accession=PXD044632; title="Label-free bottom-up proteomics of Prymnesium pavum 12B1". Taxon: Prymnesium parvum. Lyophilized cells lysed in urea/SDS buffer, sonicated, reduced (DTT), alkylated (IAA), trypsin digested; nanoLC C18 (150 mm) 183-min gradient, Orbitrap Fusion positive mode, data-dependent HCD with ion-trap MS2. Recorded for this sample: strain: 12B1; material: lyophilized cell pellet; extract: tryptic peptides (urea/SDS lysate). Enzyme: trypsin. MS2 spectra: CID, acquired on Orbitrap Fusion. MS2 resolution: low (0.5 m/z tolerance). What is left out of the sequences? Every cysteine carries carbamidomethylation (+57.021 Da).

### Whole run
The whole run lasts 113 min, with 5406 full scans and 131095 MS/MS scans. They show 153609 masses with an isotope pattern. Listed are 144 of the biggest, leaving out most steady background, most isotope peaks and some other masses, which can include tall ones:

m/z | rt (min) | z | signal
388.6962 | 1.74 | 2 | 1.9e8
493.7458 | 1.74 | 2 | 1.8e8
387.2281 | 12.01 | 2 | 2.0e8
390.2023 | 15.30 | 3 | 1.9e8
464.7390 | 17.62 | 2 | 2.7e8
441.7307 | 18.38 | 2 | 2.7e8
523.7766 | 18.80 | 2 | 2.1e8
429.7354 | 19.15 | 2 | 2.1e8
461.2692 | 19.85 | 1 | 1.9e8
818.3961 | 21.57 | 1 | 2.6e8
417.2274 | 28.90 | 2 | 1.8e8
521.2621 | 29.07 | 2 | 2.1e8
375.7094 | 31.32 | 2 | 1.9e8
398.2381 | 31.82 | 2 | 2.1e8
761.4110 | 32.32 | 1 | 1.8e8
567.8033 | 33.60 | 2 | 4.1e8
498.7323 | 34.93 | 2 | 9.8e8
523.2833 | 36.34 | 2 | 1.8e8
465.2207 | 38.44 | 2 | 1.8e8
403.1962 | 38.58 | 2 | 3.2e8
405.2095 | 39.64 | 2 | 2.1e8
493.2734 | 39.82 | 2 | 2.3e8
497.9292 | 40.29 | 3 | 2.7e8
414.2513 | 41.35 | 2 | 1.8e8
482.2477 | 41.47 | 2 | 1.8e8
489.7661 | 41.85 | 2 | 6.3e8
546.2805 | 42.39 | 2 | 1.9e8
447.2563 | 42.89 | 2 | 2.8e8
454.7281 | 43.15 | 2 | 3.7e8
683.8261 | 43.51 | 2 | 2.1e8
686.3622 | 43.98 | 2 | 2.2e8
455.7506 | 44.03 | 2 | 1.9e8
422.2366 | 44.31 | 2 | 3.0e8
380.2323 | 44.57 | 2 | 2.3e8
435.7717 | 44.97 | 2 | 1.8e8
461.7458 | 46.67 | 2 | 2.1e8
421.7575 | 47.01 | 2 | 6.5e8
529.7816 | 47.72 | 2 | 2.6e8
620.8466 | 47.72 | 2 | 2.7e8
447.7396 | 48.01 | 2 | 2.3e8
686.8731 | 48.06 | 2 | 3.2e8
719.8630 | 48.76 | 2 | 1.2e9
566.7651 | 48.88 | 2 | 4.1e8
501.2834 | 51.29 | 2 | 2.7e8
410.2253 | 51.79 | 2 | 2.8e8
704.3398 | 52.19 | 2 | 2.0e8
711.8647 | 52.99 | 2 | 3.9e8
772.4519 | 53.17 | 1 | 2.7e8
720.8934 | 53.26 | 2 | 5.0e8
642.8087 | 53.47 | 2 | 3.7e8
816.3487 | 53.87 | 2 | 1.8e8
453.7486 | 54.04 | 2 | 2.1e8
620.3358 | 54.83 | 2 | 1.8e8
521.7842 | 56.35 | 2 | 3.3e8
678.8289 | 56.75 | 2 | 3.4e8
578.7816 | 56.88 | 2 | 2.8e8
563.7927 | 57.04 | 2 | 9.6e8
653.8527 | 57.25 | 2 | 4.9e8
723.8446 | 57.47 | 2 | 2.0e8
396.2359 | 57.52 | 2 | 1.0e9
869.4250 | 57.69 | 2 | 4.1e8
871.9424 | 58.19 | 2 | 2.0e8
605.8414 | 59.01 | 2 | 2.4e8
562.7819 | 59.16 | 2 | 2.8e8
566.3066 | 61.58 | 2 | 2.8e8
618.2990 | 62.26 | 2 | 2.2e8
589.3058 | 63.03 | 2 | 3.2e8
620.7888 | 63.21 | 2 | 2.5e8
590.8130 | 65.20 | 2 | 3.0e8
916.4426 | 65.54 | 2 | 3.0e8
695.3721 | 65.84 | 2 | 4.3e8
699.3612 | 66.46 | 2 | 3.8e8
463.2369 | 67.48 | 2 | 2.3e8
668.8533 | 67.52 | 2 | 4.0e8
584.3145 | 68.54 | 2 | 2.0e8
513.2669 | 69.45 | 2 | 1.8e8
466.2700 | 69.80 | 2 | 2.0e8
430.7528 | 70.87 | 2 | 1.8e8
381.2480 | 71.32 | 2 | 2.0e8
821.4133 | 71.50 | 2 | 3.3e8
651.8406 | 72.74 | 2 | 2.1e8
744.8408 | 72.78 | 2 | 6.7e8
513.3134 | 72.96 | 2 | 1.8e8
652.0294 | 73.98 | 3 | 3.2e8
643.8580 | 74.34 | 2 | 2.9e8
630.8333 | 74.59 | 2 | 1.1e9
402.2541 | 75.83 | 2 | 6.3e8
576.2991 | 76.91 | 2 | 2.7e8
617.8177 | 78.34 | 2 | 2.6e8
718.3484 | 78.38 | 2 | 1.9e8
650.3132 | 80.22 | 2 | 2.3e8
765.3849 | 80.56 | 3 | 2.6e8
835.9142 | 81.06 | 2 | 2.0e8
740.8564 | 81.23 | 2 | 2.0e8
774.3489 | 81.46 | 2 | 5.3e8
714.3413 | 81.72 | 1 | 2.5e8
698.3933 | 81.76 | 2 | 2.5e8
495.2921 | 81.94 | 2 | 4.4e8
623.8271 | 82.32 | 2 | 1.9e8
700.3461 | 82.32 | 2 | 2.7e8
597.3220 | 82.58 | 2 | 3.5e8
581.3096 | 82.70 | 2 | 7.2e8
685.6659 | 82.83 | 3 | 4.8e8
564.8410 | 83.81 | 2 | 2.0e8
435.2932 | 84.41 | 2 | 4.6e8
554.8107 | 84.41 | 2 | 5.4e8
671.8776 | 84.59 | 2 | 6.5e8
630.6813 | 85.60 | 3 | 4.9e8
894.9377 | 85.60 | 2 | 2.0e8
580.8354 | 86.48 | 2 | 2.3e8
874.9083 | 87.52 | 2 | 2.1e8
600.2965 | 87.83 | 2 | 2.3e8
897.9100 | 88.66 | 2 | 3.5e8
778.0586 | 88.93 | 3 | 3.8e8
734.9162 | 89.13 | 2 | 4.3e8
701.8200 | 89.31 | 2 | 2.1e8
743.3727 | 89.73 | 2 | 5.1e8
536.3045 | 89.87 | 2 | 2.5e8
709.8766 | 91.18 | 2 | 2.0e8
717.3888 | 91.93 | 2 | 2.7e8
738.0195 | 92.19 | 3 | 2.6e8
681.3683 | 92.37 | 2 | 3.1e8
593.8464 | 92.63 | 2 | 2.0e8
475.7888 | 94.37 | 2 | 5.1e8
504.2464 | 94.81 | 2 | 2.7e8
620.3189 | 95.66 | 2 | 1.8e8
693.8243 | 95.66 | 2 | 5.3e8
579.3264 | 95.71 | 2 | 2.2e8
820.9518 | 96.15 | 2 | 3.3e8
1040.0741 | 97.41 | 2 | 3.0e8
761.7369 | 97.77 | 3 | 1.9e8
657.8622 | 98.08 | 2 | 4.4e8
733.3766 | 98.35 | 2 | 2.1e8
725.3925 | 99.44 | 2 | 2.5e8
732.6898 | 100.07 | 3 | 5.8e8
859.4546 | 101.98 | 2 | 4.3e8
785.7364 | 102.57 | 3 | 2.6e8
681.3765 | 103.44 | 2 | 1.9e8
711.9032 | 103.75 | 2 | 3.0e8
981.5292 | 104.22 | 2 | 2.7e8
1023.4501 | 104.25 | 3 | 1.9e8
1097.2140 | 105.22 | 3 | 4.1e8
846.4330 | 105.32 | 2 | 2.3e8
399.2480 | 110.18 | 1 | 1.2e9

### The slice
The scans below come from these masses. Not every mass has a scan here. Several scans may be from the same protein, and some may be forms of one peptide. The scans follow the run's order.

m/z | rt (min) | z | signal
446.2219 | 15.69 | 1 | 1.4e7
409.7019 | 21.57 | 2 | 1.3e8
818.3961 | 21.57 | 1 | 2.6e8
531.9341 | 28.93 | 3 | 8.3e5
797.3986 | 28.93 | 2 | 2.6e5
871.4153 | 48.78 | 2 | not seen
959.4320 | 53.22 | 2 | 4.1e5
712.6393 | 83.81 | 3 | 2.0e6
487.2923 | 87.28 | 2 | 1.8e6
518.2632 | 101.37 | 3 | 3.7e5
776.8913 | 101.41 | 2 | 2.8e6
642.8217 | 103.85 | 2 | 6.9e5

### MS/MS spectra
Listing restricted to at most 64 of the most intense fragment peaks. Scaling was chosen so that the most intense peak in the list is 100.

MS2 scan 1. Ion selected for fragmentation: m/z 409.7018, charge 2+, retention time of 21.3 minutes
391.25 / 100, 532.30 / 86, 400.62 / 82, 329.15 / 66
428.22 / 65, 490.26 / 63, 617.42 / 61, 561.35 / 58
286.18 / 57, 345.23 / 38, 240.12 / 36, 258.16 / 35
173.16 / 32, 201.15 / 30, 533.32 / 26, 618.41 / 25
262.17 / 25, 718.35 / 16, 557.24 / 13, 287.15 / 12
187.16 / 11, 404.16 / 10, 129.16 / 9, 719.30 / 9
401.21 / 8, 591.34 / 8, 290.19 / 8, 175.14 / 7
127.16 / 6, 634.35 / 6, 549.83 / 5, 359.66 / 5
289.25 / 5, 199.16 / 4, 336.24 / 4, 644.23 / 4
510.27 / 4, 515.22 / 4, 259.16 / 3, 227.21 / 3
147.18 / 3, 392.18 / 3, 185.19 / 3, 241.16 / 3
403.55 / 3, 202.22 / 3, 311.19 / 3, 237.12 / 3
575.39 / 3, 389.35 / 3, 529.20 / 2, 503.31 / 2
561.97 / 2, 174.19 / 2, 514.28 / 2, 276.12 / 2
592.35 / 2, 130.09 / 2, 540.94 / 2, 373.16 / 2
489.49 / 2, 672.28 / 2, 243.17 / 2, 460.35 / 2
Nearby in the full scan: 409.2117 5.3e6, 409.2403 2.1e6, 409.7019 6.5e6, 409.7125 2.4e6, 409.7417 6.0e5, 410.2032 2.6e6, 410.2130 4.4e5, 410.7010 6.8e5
Candidate: LSGAADER
Match confidence: probable, 85%
From: SAP domain-containing protein (AB1Y20_012920, A0AB34IM49)
Marked peaks: 173.16 [a2], 175.14 [y1], 201.15 [b2], 240.12 [b3-18], 258.16 [b3], 311.19 [b4-18], 329.15 [b4], 400.62 [p-18^2], 490.26 [y4], 515.22 [b6], 561.35 [y5], 644.23 [b7]

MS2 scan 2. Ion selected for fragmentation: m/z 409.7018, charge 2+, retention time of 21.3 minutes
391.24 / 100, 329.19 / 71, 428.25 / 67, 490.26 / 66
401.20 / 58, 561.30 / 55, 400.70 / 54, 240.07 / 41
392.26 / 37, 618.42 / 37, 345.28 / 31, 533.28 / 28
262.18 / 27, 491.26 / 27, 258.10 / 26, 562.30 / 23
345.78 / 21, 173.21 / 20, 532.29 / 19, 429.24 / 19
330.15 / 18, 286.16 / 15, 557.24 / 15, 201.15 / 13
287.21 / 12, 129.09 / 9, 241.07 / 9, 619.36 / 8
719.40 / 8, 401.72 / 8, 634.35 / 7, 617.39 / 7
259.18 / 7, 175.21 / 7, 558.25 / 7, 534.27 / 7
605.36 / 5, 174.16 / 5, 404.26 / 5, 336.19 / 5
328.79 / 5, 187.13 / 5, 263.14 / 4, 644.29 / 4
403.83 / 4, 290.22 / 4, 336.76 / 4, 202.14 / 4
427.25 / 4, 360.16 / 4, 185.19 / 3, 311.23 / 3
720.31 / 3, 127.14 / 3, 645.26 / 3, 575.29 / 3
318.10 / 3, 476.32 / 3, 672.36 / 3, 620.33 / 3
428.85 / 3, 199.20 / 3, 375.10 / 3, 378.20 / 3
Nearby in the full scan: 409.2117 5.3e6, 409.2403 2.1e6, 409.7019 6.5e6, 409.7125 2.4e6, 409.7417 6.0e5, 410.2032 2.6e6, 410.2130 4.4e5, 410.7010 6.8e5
The same precursor as scan 1 and at about the same time. The peaks in common include scan 1's b2, b3, b4, b7, y1, y4 and y5.
Candidate: LSGAADER
Match confidence: favoured, 65%
Runners-up: EKADAER (outside chance, 5%)
Another sequence also explains some of the peaks.
From: SAP domain-containing protein (AB1Y20_012920, A0AB34IM49), if the peptide is right
Marked peaks (best match): 173.21 [a2], 175.21 [y1], 201.15 [b2], 240.07 [b3-18], 258.10 [b3], 286.16 [y2-18], 311.23 [b4-18], 329.19 [b4], 400.70 [p-18^2], 490.26 [y4], 491.26 [y4 13C], 561.30 [y5], 562.30 [y5 13C], 618.42 [y6], 619.36 [y6 13C], 644.29 [b7]

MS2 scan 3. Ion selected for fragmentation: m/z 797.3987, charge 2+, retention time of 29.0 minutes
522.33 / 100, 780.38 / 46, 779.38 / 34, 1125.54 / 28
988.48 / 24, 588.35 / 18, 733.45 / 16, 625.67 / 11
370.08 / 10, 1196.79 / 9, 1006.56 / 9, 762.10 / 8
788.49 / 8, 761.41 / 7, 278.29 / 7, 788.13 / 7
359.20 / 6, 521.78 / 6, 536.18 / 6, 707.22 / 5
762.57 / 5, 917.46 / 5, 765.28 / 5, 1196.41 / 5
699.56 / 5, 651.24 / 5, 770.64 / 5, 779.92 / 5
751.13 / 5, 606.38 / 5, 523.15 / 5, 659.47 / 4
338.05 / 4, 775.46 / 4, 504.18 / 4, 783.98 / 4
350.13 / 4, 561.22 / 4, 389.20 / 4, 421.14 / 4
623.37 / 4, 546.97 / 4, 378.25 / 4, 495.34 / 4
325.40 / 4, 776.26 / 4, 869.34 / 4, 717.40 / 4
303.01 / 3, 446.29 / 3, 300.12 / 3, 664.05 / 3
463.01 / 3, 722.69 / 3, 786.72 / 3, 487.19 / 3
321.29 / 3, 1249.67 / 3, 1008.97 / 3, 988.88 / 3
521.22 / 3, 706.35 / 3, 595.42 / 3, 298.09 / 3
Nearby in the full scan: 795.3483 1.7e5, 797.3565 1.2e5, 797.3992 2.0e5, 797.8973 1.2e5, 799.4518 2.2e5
Candidate: AGVAVAHAEAETQPSR
Match confidence: secure, 99%
From: alpha-1,2-Mannosidase (AB1Y20_009041, A0AB34K0G5)
Marked peaks: 359.20 [y3], 487.19 [y4], 588.35 [y5 or b7-18], 606.38 [b7], 659.47 [b8-18], 717.40 [y6], 733.45 [y14^2], 762.10 [y15^2], 917.46 [y8], 988.48 [y9], 1006.56 [b11], 1125.54 [y10]

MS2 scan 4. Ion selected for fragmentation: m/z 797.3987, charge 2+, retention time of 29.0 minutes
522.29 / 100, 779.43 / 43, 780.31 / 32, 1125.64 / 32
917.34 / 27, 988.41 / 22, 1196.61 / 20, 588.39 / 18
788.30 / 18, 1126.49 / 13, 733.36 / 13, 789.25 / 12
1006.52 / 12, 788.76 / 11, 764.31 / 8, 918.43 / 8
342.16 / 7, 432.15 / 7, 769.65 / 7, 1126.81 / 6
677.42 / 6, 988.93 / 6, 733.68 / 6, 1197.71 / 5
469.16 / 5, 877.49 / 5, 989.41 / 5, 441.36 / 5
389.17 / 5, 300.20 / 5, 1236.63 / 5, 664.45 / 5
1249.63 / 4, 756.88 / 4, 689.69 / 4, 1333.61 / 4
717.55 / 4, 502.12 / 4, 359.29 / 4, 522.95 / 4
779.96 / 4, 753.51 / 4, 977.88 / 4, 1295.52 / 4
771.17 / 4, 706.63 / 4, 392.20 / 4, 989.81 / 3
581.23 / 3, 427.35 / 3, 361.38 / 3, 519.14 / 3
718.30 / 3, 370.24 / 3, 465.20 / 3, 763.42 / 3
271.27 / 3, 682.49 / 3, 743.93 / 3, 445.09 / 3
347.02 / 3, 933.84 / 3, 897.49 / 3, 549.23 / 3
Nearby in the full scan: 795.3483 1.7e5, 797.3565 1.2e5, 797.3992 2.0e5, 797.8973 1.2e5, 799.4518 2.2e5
Same precursor as scan 3 and at about the same time. Recurring here: that scan's b11, y3, y6, y8, y9, y10 and y14^2.
Candidate: AGVAVAHAEAETQPSR
Match confidence: secure, 99%
From: alpha-1,2-Mannosidase (AB1Y20_009041, A0AB34K0G5)
Marked peaks: 271.27 [a4], 342.16 [y3-17], 359.29 [y3], 370.24 [a5], 441.36 [a6], 588.39 [y5 or b7-18], 677.42 [b8], 717.55 [y6], 733.36 [y14^2], 788.76 [p-18^2], 877.49 [b10], 917.34 [y8], 918.43 [y8 13C], 988.41 [y9], 1006.52 [b11], 1125.64 [y10], 1126.49 [y10 13C], 1196.61 [y11], 1197.71 [y11 13C]

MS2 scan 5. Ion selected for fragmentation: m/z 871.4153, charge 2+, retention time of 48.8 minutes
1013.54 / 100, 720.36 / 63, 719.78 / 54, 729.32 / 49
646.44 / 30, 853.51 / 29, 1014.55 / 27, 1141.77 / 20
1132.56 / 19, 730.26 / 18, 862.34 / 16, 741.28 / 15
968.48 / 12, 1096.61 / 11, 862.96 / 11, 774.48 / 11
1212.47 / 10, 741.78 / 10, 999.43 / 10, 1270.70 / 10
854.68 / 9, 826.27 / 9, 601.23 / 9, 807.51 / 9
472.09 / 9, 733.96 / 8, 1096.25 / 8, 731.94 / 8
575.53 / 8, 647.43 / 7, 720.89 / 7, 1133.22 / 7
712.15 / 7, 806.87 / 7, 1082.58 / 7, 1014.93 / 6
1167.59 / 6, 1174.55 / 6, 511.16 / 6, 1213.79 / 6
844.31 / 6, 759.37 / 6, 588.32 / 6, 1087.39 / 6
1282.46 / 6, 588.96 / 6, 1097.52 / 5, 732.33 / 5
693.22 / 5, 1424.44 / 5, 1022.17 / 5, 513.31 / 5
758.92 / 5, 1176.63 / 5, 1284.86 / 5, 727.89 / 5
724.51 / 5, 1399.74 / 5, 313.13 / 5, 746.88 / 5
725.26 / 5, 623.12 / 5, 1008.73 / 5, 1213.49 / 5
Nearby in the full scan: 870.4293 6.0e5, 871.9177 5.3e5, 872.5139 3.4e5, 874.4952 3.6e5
Candidate: AAEAEEQPAAQADTALR
Match confidence: secure, 99%
From: SAP domain-containing protein (AB1Y20_012920, A0AB34IM49)
Marked peaks: 472.09 [b5], 601.23 [b6], 646.44 [y6], 647.43 [y6 13C], 729.32 [b7], 730.26 [b7 13C], 774.48 [y7], 826.27 [b8], 862.34 [p-18^2], 968.48 [b10], 1013.54 [y10], 1014.55 [y10 13C], 1096.61 [b11], 1097.52 [b11 13C], 1141.77 [y11], 1167.59 [b12], 1270.70 [y12], 1282.46 [b13], 1399.74 [y13]

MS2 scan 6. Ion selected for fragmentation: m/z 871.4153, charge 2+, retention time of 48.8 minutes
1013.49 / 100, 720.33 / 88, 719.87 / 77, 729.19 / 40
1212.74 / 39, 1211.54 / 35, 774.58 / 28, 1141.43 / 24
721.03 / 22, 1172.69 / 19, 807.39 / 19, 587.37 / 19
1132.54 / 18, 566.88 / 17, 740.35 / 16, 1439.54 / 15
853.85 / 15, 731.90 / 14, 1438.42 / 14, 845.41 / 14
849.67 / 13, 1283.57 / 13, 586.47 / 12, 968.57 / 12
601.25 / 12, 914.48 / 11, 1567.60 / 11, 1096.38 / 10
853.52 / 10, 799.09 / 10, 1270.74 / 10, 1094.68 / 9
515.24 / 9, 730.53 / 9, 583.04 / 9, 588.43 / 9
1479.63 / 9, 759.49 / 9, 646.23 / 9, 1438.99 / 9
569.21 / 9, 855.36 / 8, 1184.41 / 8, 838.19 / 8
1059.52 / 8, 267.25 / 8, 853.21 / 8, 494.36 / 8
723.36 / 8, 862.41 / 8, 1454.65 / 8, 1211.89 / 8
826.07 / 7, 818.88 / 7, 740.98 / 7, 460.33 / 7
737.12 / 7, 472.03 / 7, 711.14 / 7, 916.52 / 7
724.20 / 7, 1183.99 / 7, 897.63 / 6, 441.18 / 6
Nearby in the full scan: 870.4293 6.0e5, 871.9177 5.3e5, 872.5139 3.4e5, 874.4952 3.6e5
Same precursor as scan 5 and at about the same time. Shared peaks include scan 5's b7, b10, b11, y6, y7, y10, y11 and y12.
Candidate: AAEAEEQPAAQADTALR
Match confidence: secure, 99%
From: SAP domain-containing protein (AB1Y20_012920, A0AB34IM49)
Marked peaks: 460.33 [y4], 472.03 [b5], 583.04 [b6-18], 601.25 [b6], 646.23 [y6], 711.14 [b7-18], 729.19 [b7], 774.58 [y7], 845.41 [y8], 862.41 [p-18^2], 916.52 [y9], 968.57 [b10], 1013.49 [y10], 1096.38 [b11], 1141.43 [y11], 1270.74 [y12], 1454.65 [b15], 1567.60 [b16]

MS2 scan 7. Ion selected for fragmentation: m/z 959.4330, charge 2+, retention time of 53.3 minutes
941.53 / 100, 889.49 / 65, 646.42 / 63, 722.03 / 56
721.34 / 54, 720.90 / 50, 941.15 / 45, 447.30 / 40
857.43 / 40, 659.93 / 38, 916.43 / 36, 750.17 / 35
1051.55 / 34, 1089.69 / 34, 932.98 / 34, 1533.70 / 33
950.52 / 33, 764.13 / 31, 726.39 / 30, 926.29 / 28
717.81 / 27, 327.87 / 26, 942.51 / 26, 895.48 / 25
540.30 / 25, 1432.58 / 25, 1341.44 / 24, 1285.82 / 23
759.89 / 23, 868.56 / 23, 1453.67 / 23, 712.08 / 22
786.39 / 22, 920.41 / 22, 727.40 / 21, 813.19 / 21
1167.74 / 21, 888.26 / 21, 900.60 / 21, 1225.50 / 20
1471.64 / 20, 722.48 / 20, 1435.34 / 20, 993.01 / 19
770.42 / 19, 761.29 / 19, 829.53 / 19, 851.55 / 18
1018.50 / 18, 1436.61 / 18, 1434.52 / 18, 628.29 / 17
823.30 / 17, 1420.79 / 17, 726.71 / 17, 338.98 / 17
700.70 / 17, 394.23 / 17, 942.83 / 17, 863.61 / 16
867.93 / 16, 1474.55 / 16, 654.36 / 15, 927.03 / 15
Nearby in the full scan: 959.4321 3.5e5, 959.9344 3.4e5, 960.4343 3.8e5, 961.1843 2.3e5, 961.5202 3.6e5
Candidate: LAEALSDEAEQQDAGGGKE
Match confidence: secure, 99%
From: SAP domain-containing protein (AB1Y20_012920, A0AB34IM49)
Marked peaks: 447.30 [y5], 761.29 [y8], 829.53 [b8], 889.49 [y9], 900.60 [b9], 950.52 [p-18^2], 1018.50 [y10], 1089.69 [y11], 1285.82 [b12], 1420.79 [y14], 1453.67 [b14-18], 1471.64 [b14], 1533.70 [y15]

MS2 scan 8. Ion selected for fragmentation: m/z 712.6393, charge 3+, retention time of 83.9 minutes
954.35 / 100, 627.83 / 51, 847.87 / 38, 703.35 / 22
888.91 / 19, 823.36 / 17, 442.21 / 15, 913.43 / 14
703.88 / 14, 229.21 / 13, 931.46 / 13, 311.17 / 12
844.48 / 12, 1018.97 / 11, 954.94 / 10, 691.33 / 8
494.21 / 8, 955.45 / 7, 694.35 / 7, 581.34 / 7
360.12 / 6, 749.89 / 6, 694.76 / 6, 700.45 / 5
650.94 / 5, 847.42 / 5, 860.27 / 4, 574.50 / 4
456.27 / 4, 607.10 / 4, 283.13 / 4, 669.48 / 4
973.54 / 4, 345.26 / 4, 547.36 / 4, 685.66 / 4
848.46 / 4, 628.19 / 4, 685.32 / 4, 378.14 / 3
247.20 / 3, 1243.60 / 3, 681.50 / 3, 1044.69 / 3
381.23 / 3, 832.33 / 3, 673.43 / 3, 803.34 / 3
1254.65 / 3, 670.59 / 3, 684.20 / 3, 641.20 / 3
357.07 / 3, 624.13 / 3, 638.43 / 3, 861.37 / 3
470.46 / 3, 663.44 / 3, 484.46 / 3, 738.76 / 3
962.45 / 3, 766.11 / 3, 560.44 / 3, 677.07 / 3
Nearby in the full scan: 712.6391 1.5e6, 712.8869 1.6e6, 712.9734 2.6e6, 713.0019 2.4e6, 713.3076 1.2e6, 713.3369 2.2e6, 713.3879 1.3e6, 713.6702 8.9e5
Candidate: VEMMDDDSFYKEEVDGVK
Match confidence: secure, 99%
From: formate C-acetyltransferase (AB1Y20_021659, A0AB34JJA9)
Marked peaks: 229.21 [b2], 360.12 [b3], 650.94 [y11^2], 681.50 [b11^2], 703.35 [b6-18], 766.11 [y13^2], 823.36 [y14^2], 888.91 [y15^2], 954.35 [y16^2], 1018.97 [y17^2]

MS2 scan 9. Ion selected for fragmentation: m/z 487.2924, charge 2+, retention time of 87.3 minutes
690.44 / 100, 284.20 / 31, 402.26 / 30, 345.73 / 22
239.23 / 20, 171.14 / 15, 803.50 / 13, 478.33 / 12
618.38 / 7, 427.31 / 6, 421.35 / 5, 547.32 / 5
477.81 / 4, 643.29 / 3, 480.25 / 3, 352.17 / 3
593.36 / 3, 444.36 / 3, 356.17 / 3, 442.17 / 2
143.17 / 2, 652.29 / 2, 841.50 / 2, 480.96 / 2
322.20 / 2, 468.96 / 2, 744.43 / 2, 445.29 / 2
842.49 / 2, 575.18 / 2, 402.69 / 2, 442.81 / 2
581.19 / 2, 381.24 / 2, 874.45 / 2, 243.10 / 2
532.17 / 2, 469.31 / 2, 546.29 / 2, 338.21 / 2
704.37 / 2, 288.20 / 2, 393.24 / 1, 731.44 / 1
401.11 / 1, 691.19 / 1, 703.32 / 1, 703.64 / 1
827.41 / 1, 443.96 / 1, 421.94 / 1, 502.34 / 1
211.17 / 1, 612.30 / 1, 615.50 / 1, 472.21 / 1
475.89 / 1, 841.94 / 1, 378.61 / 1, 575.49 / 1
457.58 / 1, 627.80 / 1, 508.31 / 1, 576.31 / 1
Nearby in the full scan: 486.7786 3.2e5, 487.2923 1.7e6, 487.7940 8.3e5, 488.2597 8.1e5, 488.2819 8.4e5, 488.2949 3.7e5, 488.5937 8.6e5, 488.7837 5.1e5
Candidate: VALPLASFR
Match confidence: secure, 99%
From: Trichome birefringence-like C-terminal domain-containing protein (AB1Y20_017283, A0AB34JQ38)
Marked peaks: 143.17 [a2], 171.14 [b2], 284.20 [b3], 322.20 [y2], 345.73 [y6^2], 402.26 [y7^2], 478.33 [p-18^2], 480.25 [y4], 547.32 [b6-18], 593.36 [y5], 652.29 [b7], 690.44 [y6], 803.50 [y7]

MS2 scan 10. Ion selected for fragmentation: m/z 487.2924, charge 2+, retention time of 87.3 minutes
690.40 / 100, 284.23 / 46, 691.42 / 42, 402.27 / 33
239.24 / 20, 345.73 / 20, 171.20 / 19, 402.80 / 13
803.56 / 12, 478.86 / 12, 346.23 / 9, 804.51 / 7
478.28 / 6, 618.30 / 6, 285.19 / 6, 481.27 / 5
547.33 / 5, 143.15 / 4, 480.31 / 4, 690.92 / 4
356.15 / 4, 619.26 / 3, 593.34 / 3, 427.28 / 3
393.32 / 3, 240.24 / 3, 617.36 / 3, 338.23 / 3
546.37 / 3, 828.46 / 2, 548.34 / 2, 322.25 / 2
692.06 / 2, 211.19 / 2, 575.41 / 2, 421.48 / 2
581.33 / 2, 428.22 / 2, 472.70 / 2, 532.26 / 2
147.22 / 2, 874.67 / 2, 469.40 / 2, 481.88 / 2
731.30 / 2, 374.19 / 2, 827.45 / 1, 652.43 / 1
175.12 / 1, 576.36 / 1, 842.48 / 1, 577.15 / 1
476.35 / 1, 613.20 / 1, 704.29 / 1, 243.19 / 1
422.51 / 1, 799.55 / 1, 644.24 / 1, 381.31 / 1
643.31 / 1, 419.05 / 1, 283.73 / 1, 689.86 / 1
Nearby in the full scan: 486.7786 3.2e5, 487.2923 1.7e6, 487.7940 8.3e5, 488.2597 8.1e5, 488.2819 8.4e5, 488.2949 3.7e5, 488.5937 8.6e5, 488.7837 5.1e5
The same precursor as scan 9 and at about the same time. Recurring here: scan 9's b3, y2, y4, y5, y6, y6^2, y7 and y7^2.
Candidate: VALPLASFR
Match confidence: secure, 99%
From: Trichome birefringence-like C-terminal domain-containing protein (AB1Y20_017283, A0AB34JQ38)
Marked peaks: 143.15 [a2], 171.20 [b2], 284.23 [b3], 322.25 [y2], 345.73 [y6^2], 393.32 [y7-18^2], 402.27 [y7^2], 478.28 [p-18^2], 480.31 [y4], 547.33 [b6-18], 548.34 [b6-18 13C], 593.34 [y5], 690.40 [y6], 803.56 [y7], 804.51 [y7 13C]

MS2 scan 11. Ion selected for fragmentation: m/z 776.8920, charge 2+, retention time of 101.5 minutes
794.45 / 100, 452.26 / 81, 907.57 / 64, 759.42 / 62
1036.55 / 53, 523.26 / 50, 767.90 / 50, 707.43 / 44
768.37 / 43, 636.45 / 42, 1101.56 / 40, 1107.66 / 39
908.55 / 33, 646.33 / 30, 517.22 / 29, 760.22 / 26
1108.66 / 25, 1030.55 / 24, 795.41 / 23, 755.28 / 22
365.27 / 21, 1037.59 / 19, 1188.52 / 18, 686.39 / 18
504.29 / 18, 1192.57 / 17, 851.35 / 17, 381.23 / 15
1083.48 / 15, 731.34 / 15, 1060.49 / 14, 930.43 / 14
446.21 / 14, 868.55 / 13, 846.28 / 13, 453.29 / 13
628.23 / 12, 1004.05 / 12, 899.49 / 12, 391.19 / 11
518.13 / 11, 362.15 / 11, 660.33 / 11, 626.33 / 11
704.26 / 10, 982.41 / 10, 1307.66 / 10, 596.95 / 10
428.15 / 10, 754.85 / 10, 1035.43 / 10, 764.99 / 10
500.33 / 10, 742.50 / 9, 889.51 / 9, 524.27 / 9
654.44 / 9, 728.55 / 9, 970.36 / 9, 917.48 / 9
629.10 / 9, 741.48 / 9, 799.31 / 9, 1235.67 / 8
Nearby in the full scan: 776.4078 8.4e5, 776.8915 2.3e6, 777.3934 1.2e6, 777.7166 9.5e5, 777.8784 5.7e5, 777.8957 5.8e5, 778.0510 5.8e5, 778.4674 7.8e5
Candidate: TDTQAELSALASFAK
Match confidence: secure, 99%
From: formate C-acetyltransferase (AB1Y20_021659, A0AB34JJA9)
Marked peaks: 365.27 [y3], 428.15 [b4-18], 446.21 [b4], 452.26 [y4], 453.29 [y4 13C], 517.22 [b5], 518.13 [b5 13C], 523.26 [y5], 524.27 [y5 13C], 628.23 [b6-18], 636.45 [y6], 646.33 [b6], 707.43 [y7], 731.34 [a7], 759.42 [b7], 767.90 [p-18^2], 794.45 [y8], 795.41 [y8 13C], 846.28 [b8], 899.49 [b9-18], 907.57 [y9], 908.55 [y9 13C], 917.48 [b9], 1030.55 [b10], 1036.55 [y10], 1037.59 [y10 13C], 1083.48 [b11-18], 1101.56 [b11], 1107.66 [y11], 1108.66 [y11 13C], 1188.52 [b12], 1235.67 [y12], 1307.66 [a13]

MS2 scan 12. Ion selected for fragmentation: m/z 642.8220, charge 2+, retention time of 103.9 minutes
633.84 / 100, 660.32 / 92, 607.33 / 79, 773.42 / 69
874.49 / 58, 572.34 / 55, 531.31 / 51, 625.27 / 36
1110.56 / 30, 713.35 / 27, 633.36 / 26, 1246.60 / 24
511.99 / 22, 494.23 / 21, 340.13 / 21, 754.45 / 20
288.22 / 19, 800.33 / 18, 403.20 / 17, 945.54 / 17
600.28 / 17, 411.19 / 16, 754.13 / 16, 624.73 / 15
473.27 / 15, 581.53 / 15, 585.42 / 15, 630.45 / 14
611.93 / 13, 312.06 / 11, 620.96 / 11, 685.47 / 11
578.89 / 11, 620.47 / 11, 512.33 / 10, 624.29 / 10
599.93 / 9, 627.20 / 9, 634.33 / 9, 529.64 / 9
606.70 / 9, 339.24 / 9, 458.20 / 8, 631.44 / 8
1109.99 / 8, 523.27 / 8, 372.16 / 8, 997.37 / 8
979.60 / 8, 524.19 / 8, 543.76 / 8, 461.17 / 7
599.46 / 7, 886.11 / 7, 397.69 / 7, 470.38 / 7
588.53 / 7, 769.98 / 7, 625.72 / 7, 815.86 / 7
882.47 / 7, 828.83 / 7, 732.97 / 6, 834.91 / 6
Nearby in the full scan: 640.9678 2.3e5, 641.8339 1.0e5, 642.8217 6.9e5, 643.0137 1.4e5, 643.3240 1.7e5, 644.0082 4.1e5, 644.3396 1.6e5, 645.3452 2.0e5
Candidate: [Gln->pyro-Glu]-QDIATLEQDIR
Match confidence: secure, 99%
From: Uncharacterized protein (AB1Y20_009813, A0AB34K1Y4)
Marked peaks: 288.22 [y2], 340.13 [b3], 403.20 [y3], 411.19 [b4], 473.27 [y8^2], 494.23 [b5-18], 512.33 [b5], 531.31 [y4], 607.33 [b6-18], 625.27 [b6], 633.84 [p-18^2], 660.32 [y5], 754.45 [b7], 773.42 [y6], 874.49 [y7], 882.47 [b8], 945.54 [y8], 997.37 [b9], 1110.56 [b10]

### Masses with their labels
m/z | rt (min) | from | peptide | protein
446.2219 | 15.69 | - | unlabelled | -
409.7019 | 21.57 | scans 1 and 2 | LSGAADER | SAP domain-containing protein (A0AB34IM49)
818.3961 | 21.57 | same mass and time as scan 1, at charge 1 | LSGAADER | SAP domain-containing protein (A0AB34IM49)
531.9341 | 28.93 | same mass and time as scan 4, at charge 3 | AGVAVAHAEAETQPSR | alpha-1,2-Mannosidase (A0AB34K0G5)
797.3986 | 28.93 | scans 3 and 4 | AGVAVAHAEAETQPSR | alpha-1,2-Mannosidase (A0AB34K0G5)
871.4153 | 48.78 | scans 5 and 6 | AAEAEEQPAAQADTALR | SAP domain-containing protein (A0AB34IM49)
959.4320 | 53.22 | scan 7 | LAEALSDEAEQQDAGGGKE | SAP domain-containing protein (A0AB34IM49)
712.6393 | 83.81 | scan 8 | VEMMDDDSFYKEEVDGVK | formate C-acetyltransferase (A0AB34JJA9)
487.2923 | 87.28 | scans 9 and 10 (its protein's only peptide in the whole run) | VALPLASFR | Trichome birefringence-like C-terminal domain-containing protein (A0AB34JQ38) (rests on one peptide)
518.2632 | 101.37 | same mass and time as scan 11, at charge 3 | TDTQAELSALASFAK | formate C-acetyltransferase (A0AB34JJA9)
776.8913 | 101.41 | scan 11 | TDTQAELSALASFAK | formate C-acetyltransferase (A0AB34JJA9)
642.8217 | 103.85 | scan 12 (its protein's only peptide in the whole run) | [Gln->pyro-Glu]-QDIATLEQDIR | Uncharacterized protein (A0AB34K1Y4) (rests on one peptide)

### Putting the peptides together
- Scans 1, 5, 6 and 7: 3 peptides of SAP domain-containing protein (AB1Y20_012920, A0AB34IM49). These scans cover residues 52-59, 489-505 and 596-614 of its 614 residues. Scan 2 may belong here too.
- Scans 8 and 11: 2 peptides of formate C-acetyltransferase (AB1Y20_021659, A0AB34JJA9). These scans cover residues 977-991 and 1049-1066 of its 1079 residues.